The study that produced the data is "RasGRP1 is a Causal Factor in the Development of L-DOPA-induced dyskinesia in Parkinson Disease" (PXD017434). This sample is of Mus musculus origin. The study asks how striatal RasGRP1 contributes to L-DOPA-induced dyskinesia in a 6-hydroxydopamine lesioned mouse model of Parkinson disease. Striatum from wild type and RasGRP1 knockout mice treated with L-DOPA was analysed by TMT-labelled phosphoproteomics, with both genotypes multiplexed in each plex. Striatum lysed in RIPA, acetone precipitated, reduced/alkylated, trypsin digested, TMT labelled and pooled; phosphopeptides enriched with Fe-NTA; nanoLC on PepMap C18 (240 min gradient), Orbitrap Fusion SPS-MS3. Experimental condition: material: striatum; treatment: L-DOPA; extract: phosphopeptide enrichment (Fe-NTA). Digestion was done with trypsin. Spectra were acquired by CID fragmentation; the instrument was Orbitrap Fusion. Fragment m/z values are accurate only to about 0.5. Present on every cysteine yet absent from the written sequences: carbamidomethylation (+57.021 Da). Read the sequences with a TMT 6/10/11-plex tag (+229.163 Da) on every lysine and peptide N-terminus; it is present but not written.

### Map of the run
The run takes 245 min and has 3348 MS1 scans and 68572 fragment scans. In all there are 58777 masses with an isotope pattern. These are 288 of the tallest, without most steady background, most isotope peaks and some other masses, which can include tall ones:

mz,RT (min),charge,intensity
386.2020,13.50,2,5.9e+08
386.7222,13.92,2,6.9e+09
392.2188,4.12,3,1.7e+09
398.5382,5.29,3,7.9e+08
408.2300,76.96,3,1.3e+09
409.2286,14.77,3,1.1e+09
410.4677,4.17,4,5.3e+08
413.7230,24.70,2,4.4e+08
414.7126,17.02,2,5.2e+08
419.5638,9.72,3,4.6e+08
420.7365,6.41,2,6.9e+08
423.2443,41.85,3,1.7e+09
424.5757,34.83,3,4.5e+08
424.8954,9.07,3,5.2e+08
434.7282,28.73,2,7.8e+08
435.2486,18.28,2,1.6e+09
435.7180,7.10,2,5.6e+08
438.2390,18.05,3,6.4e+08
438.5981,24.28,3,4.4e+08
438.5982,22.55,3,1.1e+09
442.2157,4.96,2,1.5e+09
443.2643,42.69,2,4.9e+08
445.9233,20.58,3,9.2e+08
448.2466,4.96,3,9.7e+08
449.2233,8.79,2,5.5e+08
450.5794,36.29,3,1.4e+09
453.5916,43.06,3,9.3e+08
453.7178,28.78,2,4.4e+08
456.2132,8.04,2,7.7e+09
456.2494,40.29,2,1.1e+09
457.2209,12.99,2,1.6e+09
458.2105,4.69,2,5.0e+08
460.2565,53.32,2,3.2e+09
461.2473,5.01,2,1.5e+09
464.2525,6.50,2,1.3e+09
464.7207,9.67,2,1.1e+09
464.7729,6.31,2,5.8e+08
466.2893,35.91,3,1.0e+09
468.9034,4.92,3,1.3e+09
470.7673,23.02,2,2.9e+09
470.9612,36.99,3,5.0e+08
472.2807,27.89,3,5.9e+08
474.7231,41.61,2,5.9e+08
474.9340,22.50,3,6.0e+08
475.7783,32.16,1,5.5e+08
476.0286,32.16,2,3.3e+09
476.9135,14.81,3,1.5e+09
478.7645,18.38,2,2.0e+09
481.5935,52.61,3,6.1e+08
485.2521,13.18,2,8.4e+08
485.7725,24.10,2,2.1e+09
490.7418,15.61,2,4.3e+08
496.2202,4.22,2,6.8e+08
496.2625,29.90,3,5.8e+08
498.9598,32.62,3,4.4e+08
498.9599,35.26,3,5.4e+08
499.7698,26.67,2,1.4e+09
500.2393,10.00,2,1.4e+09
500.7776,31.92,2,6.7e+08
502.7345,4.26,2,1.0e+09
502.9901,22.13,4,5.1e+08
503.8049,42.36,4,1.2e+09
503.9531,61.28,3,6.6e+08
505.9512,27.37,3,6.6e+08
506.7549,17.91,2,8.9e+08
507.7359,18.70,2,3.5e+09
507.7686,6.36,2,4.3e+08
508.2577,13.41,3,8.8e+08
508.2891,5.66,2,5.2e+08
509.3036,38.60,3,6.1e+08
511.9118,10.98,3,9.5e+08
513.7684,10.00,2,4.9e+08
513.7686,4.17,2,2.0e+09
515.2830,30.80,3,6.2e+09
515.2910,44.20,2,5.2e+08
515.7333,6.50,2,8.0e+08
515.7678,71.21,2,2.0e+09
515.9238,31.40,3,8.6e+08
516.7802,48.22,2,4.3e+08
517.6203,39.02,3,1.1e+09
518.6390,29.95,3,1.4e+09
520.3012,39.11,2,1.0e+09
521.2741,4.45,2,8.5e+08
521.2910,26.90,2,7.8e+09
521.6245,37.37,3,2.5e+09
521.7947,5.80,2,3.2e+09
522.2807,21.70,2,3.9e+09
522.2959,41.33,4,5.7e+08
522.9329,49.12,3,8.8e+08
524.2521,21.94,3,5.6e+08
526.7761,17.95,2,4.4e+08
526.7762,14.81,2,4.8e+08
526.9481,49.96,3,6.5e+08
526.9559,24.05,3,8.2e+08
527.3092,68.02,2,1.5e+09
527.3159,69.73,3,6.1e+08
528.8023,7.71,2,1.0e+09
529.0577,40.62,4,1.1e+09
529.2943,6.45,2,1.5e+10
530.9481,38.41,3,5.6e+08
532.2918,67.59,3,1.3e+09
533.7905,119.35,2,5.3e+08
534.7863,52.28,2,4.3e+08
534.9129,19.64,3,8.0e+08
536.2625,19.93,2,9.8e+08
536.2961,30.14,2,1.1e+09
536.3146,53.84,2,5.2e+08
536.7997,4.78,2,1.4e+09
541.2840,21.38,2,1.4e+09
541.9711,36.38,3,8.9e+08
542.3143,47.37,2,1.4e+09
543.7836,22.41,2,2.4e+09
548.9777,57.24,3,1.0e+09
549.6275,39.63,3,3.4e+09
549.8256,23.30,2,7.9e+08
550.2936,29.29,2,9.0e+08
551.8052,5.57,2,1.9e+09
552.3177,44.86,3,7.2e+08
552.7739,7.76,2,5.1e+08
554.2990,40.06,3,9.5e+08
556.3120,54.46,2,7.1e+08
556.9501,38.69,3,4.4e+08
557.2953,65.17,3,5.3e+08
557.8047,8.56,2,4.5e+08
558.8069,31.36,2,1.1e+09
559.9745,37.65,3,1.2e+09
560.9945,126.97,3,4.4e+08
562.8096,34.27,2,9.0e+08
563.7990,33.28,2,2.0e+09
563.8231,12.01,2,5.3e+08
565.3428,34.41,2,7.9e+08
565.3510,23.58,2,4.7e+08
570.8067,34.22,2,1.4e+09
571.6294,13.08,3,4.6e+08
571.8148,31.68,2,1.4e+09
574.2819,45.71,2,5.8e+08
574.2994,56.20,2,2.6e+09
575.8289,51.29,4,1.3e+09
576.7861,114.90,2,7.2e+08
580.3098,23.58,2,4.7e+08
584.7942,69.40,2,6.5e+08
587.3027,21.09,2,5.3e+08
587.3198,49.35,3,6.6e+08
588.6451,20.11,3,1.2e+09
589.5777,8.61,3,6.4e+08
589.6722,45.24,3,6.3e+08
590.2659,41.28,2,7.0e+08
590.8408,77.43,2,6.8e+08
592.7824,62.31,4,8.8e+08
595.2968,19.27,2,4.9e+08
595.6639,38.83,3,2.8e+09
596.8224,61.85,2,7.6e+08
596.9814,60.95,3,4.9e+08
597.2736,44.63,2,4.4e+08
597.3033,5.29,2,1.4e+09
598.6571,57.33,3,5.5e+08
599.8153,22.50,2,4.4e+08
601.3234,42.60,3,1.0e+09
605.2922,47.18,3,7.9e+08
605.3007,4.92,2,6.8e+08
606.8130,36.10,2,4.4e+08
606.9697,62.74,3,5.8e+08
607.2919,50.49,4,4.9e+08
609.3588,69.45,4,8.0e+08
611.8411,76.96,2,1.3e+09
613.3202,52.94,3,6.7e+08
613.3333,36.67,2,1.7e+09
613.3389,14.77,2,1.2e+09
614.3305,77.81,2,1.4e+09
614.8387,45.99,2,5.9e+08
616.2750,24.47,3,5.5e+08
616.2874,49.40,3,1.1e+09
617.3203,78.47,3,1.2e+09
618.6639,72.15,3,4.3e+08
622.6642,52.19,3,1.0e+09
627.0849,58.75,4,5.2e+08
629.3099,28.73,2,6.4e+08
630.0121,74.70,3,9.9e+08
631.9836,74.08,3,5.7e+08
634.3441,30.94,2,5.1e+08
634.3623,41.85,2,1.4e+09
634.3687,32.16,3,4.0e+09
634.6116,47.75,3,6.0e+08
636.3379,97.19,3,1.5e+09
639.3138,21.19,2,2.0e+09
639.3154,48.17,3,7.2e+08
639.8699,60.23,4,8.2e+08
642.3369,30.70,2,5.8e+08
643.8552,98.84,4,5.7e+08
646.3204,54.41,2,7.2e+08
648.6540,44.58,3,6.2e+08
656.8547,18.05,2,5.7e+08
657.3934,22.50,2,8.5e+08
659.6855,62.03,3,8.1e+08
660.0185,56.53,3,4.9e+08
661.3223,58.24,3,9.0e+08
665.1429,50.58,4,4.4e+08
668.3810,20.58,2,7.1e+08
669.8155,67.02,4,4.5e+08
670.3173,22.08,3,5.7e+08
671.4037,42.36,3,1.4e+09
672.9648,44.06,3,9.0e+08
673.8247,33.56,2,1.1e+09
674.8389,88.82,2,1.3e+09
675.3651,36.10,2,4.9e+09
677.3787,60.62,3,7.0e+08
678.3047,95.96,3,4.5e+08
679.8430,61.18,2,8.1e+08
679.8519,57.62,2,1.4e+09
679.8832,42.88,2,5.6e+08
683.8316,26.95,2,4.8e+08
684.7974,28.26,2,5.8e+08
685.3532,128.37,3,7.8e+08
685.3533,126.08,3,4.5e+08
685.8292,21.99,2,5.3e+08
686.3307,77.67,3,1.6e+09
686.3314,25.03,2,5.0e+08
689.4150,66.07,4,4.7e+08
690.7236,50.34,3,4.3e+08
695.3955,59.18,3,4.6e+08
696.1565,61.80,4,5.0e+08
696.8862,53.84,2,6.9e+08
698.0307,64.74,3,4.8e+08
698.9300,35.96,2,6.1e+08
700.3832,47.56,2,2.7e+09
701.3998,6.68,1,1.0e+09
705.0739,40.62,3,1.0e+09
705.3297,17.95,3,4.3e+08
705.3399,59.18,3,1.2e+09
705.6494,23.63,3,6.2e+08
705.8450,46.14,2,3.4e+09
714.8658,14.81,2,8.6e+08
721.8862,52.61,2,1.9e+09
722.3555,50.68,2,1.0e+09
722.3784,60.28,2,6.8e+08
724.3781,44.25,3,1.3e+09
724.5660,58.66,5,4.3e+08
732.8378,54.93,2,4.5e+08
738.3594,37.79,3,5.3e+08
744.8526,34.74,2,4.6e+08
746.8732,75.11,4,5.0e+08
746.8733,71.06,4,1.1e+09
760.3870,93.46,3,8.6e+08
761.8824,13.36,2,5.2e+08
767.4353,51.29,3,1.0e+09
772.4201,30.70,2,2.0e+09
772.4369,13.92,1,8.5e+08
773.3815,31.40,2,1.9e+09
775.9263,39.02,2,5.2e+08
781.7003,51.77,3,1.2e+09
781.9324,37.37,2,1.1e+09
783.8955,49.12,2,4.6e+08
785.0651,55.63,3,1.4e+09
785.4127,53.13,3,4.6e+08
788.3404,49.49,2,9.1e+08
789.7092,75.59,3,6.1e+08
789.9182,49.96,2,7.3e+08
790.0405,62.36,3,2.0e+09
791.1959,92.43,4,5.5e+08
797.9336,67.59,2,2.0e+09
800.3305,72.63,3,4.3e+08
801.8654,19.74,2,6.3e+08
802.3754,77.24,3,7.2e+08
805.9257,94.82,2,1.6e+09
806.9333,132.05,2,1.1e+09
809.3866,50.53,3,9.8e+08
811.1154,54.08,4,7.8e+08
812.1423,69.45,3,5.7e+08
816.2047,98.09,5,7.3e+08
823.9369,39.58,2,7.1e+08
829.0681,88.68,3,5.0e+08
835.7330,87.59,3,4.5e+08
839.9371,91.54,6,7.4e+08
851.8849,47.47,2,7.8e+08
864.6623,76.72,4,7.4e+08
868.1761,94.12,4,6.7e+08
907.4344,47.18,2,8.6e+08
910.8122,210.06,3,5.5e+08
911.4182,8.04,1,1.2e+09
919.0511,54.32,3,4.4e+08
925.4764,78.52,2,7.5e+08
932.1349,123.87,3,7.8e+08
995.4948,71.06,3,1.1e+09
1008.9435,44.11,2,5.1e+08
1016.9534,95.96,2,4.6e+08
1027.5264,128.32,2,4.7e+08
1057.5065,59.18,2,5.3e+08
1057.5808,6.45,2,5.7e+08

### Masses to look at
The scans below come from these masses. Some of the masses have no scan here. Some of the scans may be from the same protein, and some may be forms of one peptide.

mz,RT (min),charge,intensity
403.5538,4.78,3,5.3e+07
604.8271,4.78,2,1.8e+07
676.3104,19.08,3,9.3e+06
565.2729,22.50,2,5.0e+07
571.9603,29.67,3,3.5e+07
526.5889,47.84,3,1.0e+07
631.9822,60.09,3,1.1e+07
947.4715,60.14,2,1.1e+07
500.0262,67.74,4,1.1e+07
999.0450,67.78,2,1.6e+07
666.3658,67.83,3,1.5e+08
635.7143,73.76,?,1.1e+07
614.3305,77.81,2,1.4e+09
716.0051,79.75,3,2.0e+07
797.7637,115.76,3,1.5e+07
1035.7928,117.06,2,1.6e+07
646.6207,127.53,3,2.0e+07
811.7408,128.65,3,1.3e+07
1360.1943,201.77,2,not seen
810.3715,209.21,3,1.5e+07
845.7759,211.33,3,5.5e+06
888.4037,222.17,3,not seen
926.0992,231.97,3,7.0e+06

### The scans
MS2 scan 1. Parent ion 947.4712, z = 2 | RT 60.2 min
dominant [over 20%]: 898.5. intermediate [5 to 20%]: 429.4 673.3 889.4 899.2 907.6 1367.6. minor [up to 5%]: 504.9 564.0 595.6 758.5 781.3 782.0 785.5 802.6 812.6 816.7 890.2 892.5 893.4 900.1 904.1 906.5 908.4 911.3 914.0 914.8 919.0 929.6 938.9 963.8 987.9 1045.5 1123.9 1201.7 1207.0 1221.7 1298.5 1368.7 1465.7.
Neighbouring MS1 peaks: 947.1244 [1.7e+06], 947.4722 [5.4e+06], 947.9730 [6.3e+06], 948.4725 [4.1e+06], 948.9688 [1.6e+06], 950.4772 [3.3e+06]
Peak identities:
ion	m/z
y5	802.6
y9	1201.7
y11 +PS[Phospho]	1465.7
b2 +AQ	429.4
b6	892.5
b9 +AEE	1221.7
y5-NH3	785.5
y11-H3PO4	1367.6
p-H3PO4 2+	898.5
Match: AQPS[Phospho]QAAEEPAEK 0.99
Protein: Proteasome subunit alpha type-1 (Psma1, Q9R1P4)

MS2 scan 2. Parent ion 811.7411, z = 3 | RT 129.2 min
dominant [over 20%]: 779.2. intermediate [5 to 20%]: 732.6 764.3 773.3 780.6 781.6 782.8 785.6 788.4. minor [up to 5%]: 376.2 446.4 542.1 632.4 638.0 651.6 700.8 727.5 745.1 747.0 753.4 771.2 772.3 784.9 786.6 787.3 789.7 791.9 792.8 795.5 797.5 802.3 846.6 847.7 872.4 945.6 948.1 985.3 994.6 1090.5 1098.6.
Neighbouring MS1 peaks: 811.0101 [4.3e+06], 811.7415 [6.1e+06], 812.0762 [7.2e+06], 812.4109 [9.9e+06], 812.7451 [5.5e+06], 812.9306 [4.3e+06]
Peak identities:
ion	m/z
y1 +K	376.2
y15 2+	994.6
b2 +SE	446.4
b6	872.4
b8 +PE	1098.6
b11 2+ +SFR	745.1
y11-H3PO4 2+	732.6
p-H3PO4 3+	779.2
Match: SEPSLEPESFRS[Phospho]PTFGK 0.60; alternatively SEPSLEPESFRSPT[Phospho]FGK 0.25
Protein: Palmitoyltransferase ZDHHC5 (Zdhhc5, Q8VDZ4)

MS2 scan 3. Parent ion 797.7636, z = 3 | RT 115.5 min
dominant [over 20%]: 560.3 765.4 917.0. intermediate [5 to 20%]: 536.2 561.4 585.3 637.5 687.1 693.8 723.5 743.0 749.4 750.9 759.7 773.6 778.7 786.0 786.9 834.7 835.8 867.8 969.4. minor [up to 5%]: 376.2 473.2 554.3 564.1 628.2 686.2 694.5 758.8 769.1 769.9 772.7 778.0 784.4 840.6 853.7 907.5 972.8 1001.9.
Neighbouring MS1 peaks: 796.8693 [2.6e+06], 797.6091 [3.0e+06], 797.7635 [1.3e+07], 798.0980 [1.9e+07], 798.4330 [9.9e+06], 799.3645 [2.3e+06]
Peak identities:
ion	m/z
y1 +K	376.2
y3 +PS	560.3
y4 +Y	723.5
y6 +IA	907.5
b9 2+	743.0
b12 2+ +IAY	917.0
b6-H3PO4 2+	536.2
b8-H3PO4 2+	637.5
b9-H3PO4 2+	693.8
b10-H3PO4 2+	750.9
b11-H3PO4 2+	786.0
b12-H3PO4 2+	867.8
p-H3PO4 3+	765.4
y3 M+1	561.4
Match: NVSKS[Phospho]DSDLIAYPSK 0.50; alternatively NVS[Phospho]KSDSDLIAYPSK 0.40; alternatively NVSKSDS[Phospho]DLIAYPSK 0.05
Protein: Ankyrin repeat and sterile alpha motif domain-containing protein 1B (Anks1b, Q8BIZ1)

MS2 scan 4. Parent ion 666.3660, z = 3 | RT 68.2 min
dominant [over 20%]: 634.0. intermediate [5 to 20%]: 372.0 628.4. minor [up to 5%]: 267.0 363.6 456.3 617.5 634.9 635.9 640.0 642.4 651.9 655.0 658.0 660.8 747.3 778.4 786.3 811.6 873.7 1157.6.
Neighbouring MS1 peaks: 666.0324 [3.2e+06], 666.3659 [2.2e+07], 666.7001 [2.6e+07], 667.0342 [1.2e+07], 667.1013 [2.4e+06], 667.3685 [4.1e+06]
Peak identities:
ion	m/z
y4 2+	372.0
y5-H3PO4	811.6
b10-H3PO4	1157.6
b10 2+ or y3-NH3	628.4
p-H3PO4 3+	634.0
Match: QEVTGSSAVS[Phospho]PIRK 0.25; alternatively QEVT[Phospho]GSSAVSPIRK 0.15; alternatively QEVTGS[Phospho]SAVSPIRK 0.10; alternatively QEVTGSS[Phospho]AVSPIRK 0.05
Protein: Connector enhancer of kinase suppressor of ras 2 (Cnksr2, Q80YA9), if the peptide is right

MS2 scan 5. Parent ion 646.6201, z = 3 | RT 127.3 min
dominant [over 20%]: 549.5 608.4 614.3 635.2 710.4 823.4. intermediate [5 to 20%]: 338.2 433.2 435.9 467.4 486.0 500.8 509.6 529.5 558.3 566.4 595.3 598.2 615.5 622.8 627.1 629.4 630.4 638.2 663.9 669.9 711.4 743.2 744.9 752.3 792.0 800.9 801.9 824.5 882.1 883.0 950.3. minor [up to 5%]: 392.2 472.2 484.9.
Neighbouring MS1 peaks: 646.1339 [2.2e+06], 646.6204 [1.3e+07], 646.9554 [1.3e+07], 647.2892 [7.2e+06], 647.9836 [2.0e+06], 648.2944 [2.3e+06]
Peak identities:
ion	m/z
y2 +YR	338.2
y3 +E	467.4
y4 +Q	595.3
y5 +D	710.4
y6 +L	823.4
y7 2+ +F	486.0
y8 2+ +S	529.5
y10 2+ +PN	635.2
b7 2+	484.9
b8 2+ +F	558.3
b12 2+	800.9
b7-H3PO4 2+	435.9
b8-H3PO4 2+	509.6
b8-H2O 2+	549.5
p-H3PO4 3+	614.3
y5 M+1	711.4
y6 M+1	824.5
Match: GSES[Phospho]PNSFLDQEYR 0.75; alternatively GS[Phospho]ESPNSFLDQEYR 0.25
Protein: Connector enhancer of kinase suppressor of ras 2 (Cnksr2, Q80YA9)

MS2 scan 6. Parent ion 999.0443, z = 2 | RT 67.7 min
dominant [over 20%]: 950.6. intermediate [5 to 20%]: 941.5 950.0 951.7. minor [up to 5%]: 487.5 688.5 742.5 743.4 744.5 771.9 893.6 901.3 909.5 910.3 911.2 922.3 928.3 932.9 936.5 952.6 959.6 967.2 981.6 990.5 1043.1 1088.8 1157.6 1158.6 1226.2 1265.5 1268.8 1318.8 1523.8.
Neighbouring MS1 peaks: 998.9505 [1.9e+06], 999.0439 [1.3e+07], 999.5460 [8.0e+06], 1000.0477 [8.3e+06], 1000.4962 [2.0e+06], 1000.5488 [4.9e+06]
Peak identities:
ion	m/z
y4	742.5
b10-H3PO4	1157.6
Match: QEVTGSSAVS[Phospho]PIRK 0.90
Protein: Connector enhancer of kinase suppressor of ras 2 (Cnksr2, Q80YA9)

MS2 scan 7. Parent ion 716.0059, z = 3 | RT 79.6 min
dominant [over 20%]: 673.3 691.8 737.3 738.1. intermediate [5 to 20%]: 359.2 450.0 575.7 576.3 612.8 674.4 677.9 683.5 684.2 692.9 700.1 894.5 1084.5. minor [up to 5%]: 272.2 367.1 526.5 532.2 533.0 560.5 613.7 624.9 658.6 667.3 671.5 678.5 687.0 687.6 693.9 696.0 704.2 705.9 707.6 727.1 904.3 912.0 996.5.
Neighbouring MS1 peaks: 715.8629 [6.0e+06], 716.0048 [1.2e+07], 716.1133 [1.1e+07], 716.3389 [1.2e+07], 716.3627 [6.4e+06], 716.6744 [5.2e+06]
Peak identities:
ion	m/z
y2 +PR	272.2
y3 +S	359.2
y10 2+	532.2
y11 2+ +S	575.7
y14 2+ +PPE	737.3
b5	673.3
b8 +PPE	996.5
b16 2+	894.5
p-H3PO4 3+	683.5
b5 M+1	674.4
Match: SGDLAPPESPSS[Phospho]PGQASPR 0.40; alternatively SGDLAPPES[Phospho]PSSPGQASPR 0.25; alternatively SGDLAPPESPS[Phospho]SPGQASPR 0.15; alternatively SGDLAPPESPSSPGQAS[Phospho]PR 0.10
Protein: Spermatogenesis-associated protein 2-like protein (Spata2l, Q8BNN1)

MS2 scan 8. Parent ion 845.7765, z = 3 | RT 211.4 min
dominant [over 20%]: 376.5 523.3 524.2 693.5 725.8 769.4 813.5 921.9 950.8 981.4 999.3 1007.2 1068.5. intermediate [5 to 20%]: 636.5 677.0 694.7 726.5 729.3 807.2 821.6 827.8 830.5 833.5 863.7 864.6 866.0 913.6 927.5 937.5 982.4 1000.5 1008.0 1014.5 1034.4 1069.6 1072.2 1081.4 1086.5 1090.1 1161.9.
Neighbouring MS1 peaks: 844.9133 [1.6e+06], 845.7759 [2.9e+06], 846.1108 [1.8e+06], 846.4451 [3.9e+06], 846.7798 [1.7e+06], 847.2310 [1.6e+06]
Peak identities:
ion	m/z
y1 +K	376.5
y2 +F	523.3
y3 +I	636.5
y4 +G	693.5
y6 +GL	863.7
y11 2+	677.0
y12 2+ +P	725.8
y13 2+ +S	769.4
b7	999.3
b8 +S	1086.5
b16 2+	921.9
b17 2+ +G	950.8
b18 2+ +I	1007.2
b7-H2O	981.4
b8-H2O	1068.5
p-H3PO4 3+	813.5
y2 M+1	524.2
y4 M+1	694.7
b7-H2O M+1	982.4
b7 M+1	1000.5
b8-H2O M+1	1069.6
Match: SSS[Phospho]VESLSPGGDLFGLGIFK 0.30; alternatively SS[Phospho]SVESLSPGGDLFGLGIFK 0.30; alternatively SSSVES[Phospho]LSPGGDLFGLGIFK 0.15; alternatively S[Phospho]SSVESLSPGGDLFGLGIFK 0.05
Protein: A-kinase anchor protein 6 (Akap6, Q2VEB4)

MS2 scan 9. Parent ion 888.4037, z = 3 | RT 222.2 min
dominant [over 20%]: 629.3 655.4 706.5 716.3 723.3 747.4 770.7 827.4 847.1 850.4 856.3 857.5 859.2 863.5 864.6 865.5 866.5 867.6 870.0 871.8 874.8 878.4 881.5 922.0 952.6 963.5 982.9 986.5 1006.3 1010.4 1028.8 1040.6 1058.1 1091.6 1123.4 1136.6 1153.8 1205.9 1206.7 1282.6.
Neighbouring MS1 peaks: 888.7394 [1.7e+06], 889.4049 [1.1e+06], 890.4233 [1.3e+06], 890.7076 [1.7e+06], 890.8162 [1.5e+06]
Peak identities:
ion	m/z
y6	655.4
y8 +PE	881.5
y9 +E	1010.4
y10 +L	1123.4
b8	1040.6
b10 +LE	1282.6
b11 2+ +E	706.5
b13 2+ +EL	827.4
Match: ASSPPY[Phospho]GALEEELEPEPSAFSF 0.65; alternatively ASS[Phospho]PPYGALEEELEPEPSAFSF 0.20
Protein: Spermatogenesis-associated protein 2-like protein (Spata2l, Q8BNN1)

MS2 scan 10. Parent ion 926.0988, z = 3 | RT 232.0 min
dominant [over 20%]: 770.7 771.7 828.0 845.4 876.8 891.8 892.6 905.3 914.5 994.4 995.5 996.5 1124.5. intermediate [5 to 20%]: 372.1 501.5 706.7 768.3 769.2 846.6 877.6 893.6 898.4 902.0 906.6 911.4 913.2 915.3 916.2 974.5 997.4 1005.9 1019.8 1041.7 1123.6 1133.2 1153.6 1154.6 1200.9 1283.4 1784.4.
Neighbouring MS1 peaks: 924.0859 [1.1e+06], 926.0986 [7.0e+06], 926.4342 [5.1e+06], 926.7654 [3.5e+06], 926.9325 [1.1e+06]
Peak identities:
ion	m/z
y7	768.3
y9 +PE	994.4
y10 +E	1123.6
b9	1153.6
b11 2+ +EE	706.7
b12 2+ +E	770.7
b21-H3PO4 2+	1200.9
b14 2+ or b15-H3PO4 2+	891.8
b9 M+1	1154.6
Match: ASS[Phospho]PPYGALEEELEPEPSAFSFL 0.30; alternatively ASSPPY[Phospho]GALEEELEPEPSAFSFL 0.25; alternatively AS[Phospho]SPPYGALEEELEPEPSAFSFL 0.05
Protein: Spermatogenesis-associated protein 2-like protein (Spata2l, Q8BNN1), if the peptide is right

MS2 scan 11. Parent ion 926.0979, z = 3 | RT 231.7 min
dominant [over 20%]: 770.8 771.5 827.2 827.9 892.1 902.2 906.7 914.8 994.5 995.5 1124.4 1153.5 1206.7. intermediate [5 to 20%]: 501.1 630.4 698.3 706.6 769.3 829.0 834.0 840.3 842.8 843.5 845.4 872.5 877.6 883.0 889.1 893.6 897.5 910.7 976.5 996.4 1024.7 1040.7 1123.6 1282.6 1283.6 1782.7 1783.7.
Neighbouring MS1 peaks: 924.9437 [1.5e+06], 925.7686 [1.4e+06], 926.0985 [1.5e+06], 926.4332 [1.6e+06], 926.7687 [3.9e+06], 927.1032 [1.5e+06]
Peak identities:
ion	m/z
y8	897.5
y9 +P	994.5
y10 +E	1123.6
b9	1153.5
b10 +E	1282.6
b11 2+ +E	706.6
b12 2+ +E	770.8
b13 2+ +L	827.9
b14 +E	1782.7
b14 2+	892.1
y9-H2O	976.5
b14-H2O 2+	883.0
y9 M+1	995.5
b10 M+1	1283.6
b14 M+1	1783.7
Match: ASSPPY[Phospho]GALEEELEPEPSAFSFL 0.50; alternatively ASS[Phospho]PPYGALEEELEPEPSAFSFL 0.35; alternatively AS[Phospho]SPPYGALEEELEPEPSAFSFL 0.05
Protein: Spermatogenesis-associated protein 2-like protein (Spata2l, Q8BNN1)

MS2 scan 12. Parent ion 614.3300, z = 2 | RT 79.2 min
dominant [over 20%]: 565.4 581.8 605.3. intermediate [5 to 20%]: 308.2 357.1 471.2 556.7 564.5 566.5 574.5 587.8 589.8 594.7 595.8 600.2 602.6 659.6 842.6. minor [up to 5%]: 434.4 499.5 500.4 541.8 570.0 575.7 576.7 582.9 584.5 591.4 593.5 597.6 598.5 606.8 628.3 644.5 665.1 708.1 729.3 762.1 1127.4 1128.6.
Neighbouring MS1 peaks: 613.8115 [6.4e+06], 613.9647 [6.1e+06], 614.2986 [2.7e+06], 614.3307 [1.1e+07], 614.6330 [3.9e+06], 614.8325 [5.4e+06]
Peak identities: -
Match: no peptide assigned

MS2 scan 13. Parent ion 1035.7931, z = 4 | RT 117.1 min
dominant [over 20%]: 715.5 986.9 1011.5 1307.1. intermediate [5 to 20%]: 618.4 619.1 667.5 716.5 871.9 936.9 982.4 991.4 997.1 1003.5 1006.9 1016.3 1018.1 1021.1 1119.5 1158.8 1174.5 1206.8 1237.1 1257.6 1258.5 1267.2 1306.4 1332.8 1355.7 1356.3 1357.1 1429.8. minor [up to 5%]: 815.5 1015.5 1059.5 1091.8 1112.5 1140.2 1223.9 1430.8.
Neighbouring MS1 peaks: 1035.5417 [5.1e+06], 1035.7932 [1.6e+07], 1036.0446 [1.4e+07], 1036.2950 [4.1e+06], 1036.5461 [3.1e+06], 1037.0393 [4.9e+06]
Peak identities:
ion	m/z
y9 2+	618.4
y10 +P	1332.8
y11 +P	1429.8
y11 2+	715.5
y17 2+	1016.3
y18 2+ +S	1059.5
y20 2+ +TE	1174.5
b13 2+	1119.5
y17-H2O 2+	1006.9
b16-H3PO4 2+	1206.8
b18-H3PO4 2+	1307.1
b18 2+ or b19-H3PO4 2+	1355.7
p-H3PO4 4+	1011.5
y11 M+1	1430.8
Match: TKS[Phospho]KGS[Phospho]LEITESQSADAEPPPPPKPDLSR via the M+1 peak 0.20; alternatively TKSKGSLEITES[Phospho]QS[Phospho]ADAEPPPPPKPDLSR via the M+1 peak 0.05; alternatively TKSKGS[Phospho]LEIT[Phospho]ESQSADAEPPPPPKPDLSR via the M+1 peak 0.05; alternatively T[Phospho]KSKGS[Phospho]LEITESQSADAEPPPPPKPDLSR via the M+1 peak 0.05
Protein: Palmitoyltransferase ZDHHC5 (Zdhhc5, Q8VDZ4), if the peptide is right

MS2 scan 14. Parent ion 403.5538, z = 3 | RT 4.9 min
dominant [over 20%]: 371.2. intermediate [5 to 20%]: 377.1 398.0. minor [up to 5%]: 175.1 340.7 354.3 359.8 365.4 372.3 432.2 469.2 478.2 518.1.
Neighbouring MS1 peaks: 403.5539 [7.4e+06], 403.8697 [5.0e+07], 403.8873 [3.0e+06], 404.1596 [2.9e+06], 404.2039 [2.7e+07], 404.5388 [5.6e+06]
Peak identities:
ion	m/z
b6 2+	518.1
p-H3PO4 3+	371.2
Match: RDRS[Phospho]LPR 0.95
Protein: Ventricular zone-expressed PH domain-containing protein 1 (Veph1, A1A535)

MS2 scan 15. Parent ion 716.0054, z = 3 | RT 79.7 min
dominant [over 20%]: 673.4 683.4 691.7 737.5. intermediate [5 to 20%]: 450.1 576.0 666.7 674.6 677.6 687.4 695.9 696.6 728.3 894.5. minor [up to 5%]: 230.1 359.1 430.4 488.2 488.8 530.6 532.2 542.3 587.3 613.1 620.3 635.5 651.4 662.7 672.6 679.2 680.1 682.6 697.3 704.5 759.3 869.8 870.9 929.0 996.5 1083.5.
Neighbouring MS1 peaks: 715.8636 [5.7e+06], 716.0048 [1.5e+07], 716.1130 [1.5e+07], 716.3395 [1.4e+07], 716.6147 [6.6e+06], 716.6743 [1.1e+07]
Peak identities:
ion	m/z
y3 +SPR	359.1
y10 2+	532.2
y11 2+ +S	576.0
y14 2+ +PPE	737.5
b5	673.4
b8 +PPE	996.5
b9 +S	1083.5
b9 2+	542.3
b16 2+	894.5
y14-H2O 2+	728.3
p-H3PO4 3+	683.4
Match: SGDLAPPESPSS[Phospho]PGQASPR 0.70; alternatively SGDLAPPESPS[Phospho]SPGQASPR 0.15; alternatively SGDLAPPESPSSPGQAS[Phospho]PR 0.05
Protein: Spermatogenesis-associated protein 2-like protein (Spata2l, Q8BNN1)

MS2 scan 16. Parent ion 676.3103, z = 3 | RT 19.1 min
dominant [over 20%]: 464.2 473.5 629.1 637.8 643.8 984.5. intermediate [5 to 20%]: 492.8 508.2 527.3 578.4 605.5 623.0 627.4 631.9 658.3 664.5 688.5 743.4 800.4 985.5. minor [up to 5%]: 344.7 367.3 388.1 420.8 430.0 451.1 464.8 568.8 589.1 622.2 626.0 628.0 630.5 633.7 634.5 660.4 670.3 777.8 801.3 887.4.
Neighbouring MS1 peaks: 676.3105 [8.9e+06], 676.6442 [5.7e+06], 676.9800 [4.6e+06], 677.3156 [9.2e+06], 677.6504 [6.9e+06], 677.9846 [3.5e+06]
Peak identities:
ion	m/z
y7	743.4
y8 +G	800.4
y9 +S	887.4
y10 +P	984.5
b1 +H	367.3
b2 +P	464.2
b4 +SH	688.5
b4 2+	344.7
y11-H3PO4 2+	527.3
b7-H3PO4 2+	473.5
b9-H2O 2+	605.5
p-H3PO4 3+	643.8
y8 M+1	801.3
y10 M+1	985.5
Match: HPSHSTS[Phospho]PSGPGDEVAR 0.90; alternatively HPSHST[Phospho]SPSGPGDEVAR 0.05
Protein: Arfaptin-2 (Arfip2, Q8K221)

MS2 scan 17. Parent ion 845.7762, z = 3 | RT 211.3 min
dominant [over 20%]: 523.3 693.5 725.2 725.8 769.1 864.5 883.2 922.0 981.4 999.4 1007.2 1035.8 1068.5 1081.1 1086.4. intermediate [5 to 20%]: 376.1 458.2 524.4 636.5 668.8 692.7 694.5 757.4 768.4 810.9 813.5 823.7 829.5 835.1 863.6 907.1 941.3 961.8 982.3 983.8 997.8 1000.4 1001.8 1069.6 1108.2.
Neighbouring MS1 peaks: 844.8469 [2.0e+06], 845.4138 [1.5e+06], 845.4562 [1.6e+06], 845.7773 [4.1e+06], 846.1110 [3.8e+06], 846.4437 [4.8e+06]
Peak identities:
ion	m/z
y2 +FK	523.3
y3 +I	636.5
y4 +G	693.5
y6 +GL	863.6
y12 2+	725.2
y13 2+ +S	769.1
b7	999.4
b8 +S	1086.4
b16 2+	922.0
b18 2+ +GI	1007.2
b7-H2O	981.4
b8-H2O	1068.5
y1 or a2	376.1
p-H3PO4 3+	813.5
y2 M+1	524.4
y4 M+1	694.5
b7-H2O M+1	982.3
b7 M+1	1000.4
b8-H2O M+1	1069.6
Match: SSS[Phospho]VESLSPGGDLFGLGIFK 0.35; alternatively SS[Phospho]SVESLSPGGDLFGLGIFK 0.30; alternatively SSSVES[Phospho]LSPGGDLFGLGIFK 0.15; alternatively S[Phospho]SSVESLSPGGDLFGLGIFK 0.05
Protein: A-kinase anchor protein 6 (Akap6, Q2VEB4)

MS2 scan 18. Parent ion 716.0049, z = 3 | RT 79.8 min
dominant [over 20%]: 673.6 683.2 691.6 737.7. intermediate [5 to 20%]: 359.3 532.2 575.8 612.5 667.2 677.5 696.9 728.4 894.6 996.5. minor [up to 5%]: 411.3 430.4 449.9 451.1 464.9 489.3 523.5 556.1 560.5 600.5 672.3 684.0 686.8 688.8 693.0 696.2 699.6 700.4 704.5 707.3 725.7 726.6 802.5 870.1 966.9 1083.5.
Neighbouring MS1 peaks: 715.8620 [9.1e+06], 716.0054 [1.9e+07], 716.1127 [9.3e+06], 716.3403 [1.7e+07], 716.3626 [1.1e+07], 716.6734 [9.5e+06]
Peak identities:
ion	m/z
y3 +SPR	359.3
y4 +A	430.4
y10 2+	532.2
y11 2+ +S	575.8
y14 2+ +PPE	737.7
b3 +SGD	489.3
b5 +LA	673.6
b8 +PPE	996.5
b9 +S	1083.5
b16 2+	894.6
y14-H2O 2+	728.4
Match: SGDLAPPESPSS[Phospho]PGQASPR 0.75; alternatively SGDLAPPESPS[Phospho]SPGQASPR 0.10; alternatively SGDLAPPESPSSPGQAS[Phospho]PR 0.05
Protein: Spermatogenesis-associated protein 2-like protein (Spata2l, Q8BNN1)

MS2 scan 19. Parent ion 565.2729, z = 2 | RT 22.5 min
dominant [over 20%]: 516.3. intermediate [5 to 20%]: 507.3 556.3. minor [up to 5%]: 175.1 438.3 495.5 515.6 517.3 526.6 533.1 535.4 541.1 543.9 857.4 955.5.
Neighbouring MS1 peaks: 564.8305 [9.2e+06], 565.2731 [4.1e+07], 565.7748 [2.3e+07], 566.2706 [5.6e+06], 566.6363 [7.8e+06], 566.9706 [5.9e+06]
Peak identities: -
Match: unknown

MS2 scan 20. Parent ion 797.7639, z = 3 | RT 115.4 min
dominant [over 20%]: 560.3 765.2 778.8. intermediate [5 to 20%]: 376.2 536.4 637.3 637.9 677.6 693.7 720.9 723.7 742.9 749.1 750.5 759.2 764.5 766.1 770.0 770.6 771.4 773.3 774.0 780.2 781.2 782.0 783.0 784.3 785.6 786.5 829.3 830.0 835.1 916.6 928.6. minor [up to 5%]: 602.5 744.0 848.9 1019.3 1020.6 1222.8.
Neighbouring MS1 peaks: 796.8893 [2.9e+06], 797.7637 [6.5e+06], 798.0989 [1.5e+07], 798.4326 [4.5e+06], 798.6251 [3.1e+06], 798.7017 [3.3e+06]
Peak identities:
ion	m/z
y1 +K	376.2
y3 +PS	560.3
y4 +Y	723.7
y7 +LIA	1020.6
y9 +SD	1222.8
b9 2+	742.9
b11 2+ +IA	835.1
b12 2+ +Y	916.6
b6-H3PO4 2+	536.4
b8-H3PO4 2+	637.3
b10-H3PO4 2+	750.5
p-H3PO4 3+	765.2
Match: NVSKS[Phospho]DSDLIAYPSK 0.45; alternatively NVS[Phospho]KSDSDLIAYPSK 0.40; alternatively NVSKSDS[Phospho]DLIAYPSK 0.15
Protein: Ankyrin repeat and sterile alpha motif domain-containing protein 1B (Anks1b, Q8BIZ1)

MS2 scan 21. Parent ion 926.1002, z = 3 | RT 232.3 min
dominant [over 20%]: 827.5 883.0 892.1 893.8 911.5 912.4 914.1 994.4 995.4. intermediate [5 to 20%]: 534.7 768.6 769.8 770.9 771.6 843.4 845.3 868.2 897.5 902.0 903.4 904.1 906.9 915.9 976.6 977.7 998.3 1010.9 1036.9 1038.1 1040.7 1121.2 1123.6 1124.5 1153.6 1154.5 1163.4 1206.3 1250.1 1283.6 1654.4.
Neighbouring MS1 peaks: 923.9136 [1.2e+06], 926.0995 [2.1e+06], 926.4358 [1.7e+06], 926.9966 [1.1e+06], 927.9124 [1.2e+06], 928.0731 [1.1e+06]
Peak identities:
ion	m/z
y7	768.6
y8 +E	897.5
y9 +P	994.4
y10 +E	1123.6
b8	1040.7
b9 +L	1153.6
b12 2+ +EEE	770.9
b13 2+ +L	827.5
b14 2+ +E	892.1
b20 2+	1206.3
b14-H2O 2+	883.0
y9 M+1	995.4
y10 M+1	1124.5
Match: ASSPPY[Phospho]GALEEELEPEPSAFSFL 0.45; alternatively ASS[Phospho]PPYGALEEELEPEPSAFSFL 0.35; alternatively AS[Phospho]SPPYGALEEELEPEPSAFSFL 0.05
Protein: Spermatogenesis-associated protein 2-like protein (Spata2l, Q8BNN1)

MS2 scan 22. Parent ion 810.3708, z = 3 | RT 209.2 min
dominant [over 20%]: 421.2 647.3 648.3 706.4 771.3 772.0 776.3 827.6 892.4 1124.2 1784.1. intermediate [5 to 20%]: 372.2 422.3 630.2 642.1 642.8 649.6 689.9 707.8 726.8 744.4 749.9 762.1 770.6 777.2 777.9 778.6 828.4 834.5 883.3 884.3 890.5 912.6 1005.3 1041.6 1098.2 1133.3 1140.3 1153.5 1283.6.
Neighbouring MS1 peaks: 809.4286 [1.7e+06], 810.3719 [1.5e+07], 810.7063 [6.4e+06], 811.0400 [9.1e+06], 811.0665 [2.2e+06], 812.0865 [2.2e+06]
Peak identities:
ion	m/z
y4	421.2
y6 +PE	647.3
y7 +E	776.3
b9	1153.5
b10 2+ +E	642.1
b11 2+ +E	706.4
b12 2+ +E	771.3
b13 2+ +L	827.6
b16 2+ +EPE	1005.3
b13-H3PO4 2+	778.6
p-H3PO4 3+	777.9
y4 M+1	422.3
y7 M+1	777.2
Match: ASS[Phospho]PPYGALEEELEPEPSAF 0.45; alternatively ASSPPY[Phospho]GALEEELEPEPSAF 0.35; alternatively AS[Phospho]SPPYGALEEELEPEPSAF 0.10
Protein: Spermatogenesis-associated protein 2-like protein (Spata2l, Q8BNN1)

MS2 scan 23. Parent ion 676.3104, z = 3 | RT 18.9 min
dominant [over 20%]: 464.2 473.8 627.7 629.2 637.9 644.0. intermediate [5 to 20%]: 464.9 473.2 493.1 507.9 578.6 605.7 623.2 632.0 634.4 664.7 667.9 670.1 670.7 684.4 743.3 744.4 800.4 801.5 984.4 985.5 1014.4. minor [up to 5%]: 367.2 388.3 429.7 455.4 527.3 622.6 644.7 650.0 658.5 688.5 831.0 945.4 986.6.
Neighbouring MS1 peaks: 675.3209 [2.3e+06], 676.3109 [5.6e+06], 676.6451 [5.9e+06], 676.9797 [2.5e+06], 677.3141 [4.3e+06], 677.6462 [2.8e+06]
The same precursor as scan 16 and at about the same time. The peaks in common include scan 16's b1, b2, y7, y8 and y10.
Peak identities:
ion	m/z
y7	743.3
y8 +G	800.4
y10 +PS	984.4
y16 2+	831.0
b1 +H	367.2
b2 +P	464.2
y6-NH3	629.2
y11-H3PO4 2+	527.3
b7-H3PO4	945.4
b7-H3PO4 2+	473.2
y14 3+ or y10 2+	493.1
b9-H2O 2+ or b9-NH3 2+	605.7
p-H3PO4 3+	644.0
Match: HPSHSTS[Phospho]PSGPGDEVAR 0.75; alternatively HPSHST[Phospho]SPSGPGDEVAR 0.15; alternatively HPSHS[Phospho]TSPSGPGDEVAR 0.05
Protein: Arfaptin-2 (Arfip2, Q8K221)

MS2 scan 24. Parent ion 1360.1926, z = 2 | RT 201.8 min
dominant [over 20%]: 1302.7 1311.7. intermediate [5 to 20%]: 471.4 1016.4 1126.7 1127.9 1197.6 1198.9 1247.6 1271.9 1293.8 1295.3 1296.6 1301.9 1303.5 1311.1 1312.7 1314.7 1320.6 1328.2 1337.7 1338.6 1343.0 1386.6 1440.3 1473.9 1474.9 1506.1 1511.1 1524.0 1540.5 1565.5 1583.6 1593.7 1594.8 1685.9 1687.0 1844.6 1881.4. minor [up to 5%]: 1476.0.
Peak identities:
ion	m/z
y8	1126.7
y9 +A	1197.6
y11 +YI	1473.9
y13 +PD	1685.9
b12	1593.7
y10-NH3	1293.8
b7-H2O	1016.4
p-H3PO4 2+	1311.1
y8 M+1	1127.9
y11 M+1	1474.9
b12 M+1	1594.8
Match: AS[Phospho]TFCGTPDYIAPEILQGLK 0.45; alternatively AST[Phospho]FCGTPDYIAPEILQGLK 0.35; alternatively ASTFCGT[Phospho]PDYIAPEILQGLK 0.10
Protein: Protein kinase C delta type (Prkcd, P28867)

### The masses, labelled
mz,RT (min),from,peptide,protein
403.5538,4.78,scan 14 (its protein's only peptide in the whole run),RDRS[Phospho]LPR,Veph1 (rests on one peptide)
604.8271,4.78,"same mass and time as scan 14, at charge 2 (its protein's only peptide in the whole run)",RDRS[Phospho]LPR,Veph1 (rests on one peptide)
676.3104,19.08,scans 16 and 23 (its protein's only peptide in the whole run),HPSHSTS[Phospho]PSGPGDEVAR (site uncertain),Arfip2 (rests on one peptide)
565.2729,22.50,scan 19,unknown,-
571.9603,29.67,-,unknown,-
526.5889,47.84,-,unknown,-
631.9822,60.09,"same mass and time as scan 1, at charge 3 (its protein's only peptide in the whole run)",AQPS[Phospho]QAAEEPAEK,Psma1 (rests on one peptide)
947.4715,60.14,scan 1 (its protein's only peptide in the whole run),AQPS[Phospho]QAAEEPAEK,Psma1 (rests on one peptide)
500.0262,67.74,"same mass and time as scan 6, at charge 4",QEVTGSSAVS[Phospho]PIRK,Cnksr2
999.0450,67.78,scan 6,QEVTGSSAVS[Phospho]PIRK,Cnksr2
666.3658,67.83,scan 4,QEVTGSSAVS[Phospho]PIRK (only a guess),"Cnksr2, if the peptide is right"
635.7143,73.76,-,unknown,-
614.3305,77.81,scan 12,unknown,-
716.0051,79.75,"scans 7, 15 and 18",SGDLAPPESPSS[Phospho]PGQASPR (site uncertain),Spata2l
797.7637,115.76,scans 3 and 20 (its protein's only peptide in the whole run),NVSKS[Phospho]DSDLIAYPSK (site uncertain),Anks1b (rests on one peptide)
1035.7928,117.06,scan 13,TKS[Phospho]KGS[Phospho]LEITESQSADAEPPPPPKPDLSR via the M+1 peak (only a guess),"Zdhhc5, if the peptide is right"
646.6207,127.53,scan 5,GSES[Phospho]PNSFLDQEYR (site uncertain),Cnksr2
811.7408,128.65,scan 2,SEPSLEPESFRS[Phospho]PTFGK (site uncertain),Zdhhc5
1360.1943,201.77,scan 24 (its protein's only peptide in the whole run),AS[Phospho]TFCGTPDYIAPEILQGLK (site uncertain),Prkcd (rests on one peptide)
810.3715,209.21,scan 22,ASS[Phospho]PPYGALEEELEPEPSAF (site uncertain),Spata2l
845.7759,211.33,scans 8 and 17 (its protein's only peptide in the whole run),SSS[Phospho]VESLSPGGDLFGLGIFK (site uncertain),Akap6 (rests on one peptide)
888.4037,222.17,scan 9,ASSPPY[Phospho]GALEEELEPEPSAFSF (site uncertain),Spata2l
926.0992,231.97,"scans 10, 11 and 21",ASSPPY[Phospho]GALEEELEPEPSAFSFL (site uncertain),Spata2l

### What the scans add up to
- Scans 5 and 6: 2 peptides of Connector enhancer of kinase suppressor of ras 2 (Cnksr2, Q80YA9). These scans cover residues 387-400 and 747-760 of its 1032 residues. Scan 4 may belong here too.
- Scans 7, 9, 11, 15, 18, 21 and 22: 4 peptides of Spermatogenesis-associated protein 2-like protein (Spata2l, Q8BNN1). These scans cover residues 287-309 and 318-336 of its 426 residues. Scan 10 may belong here too.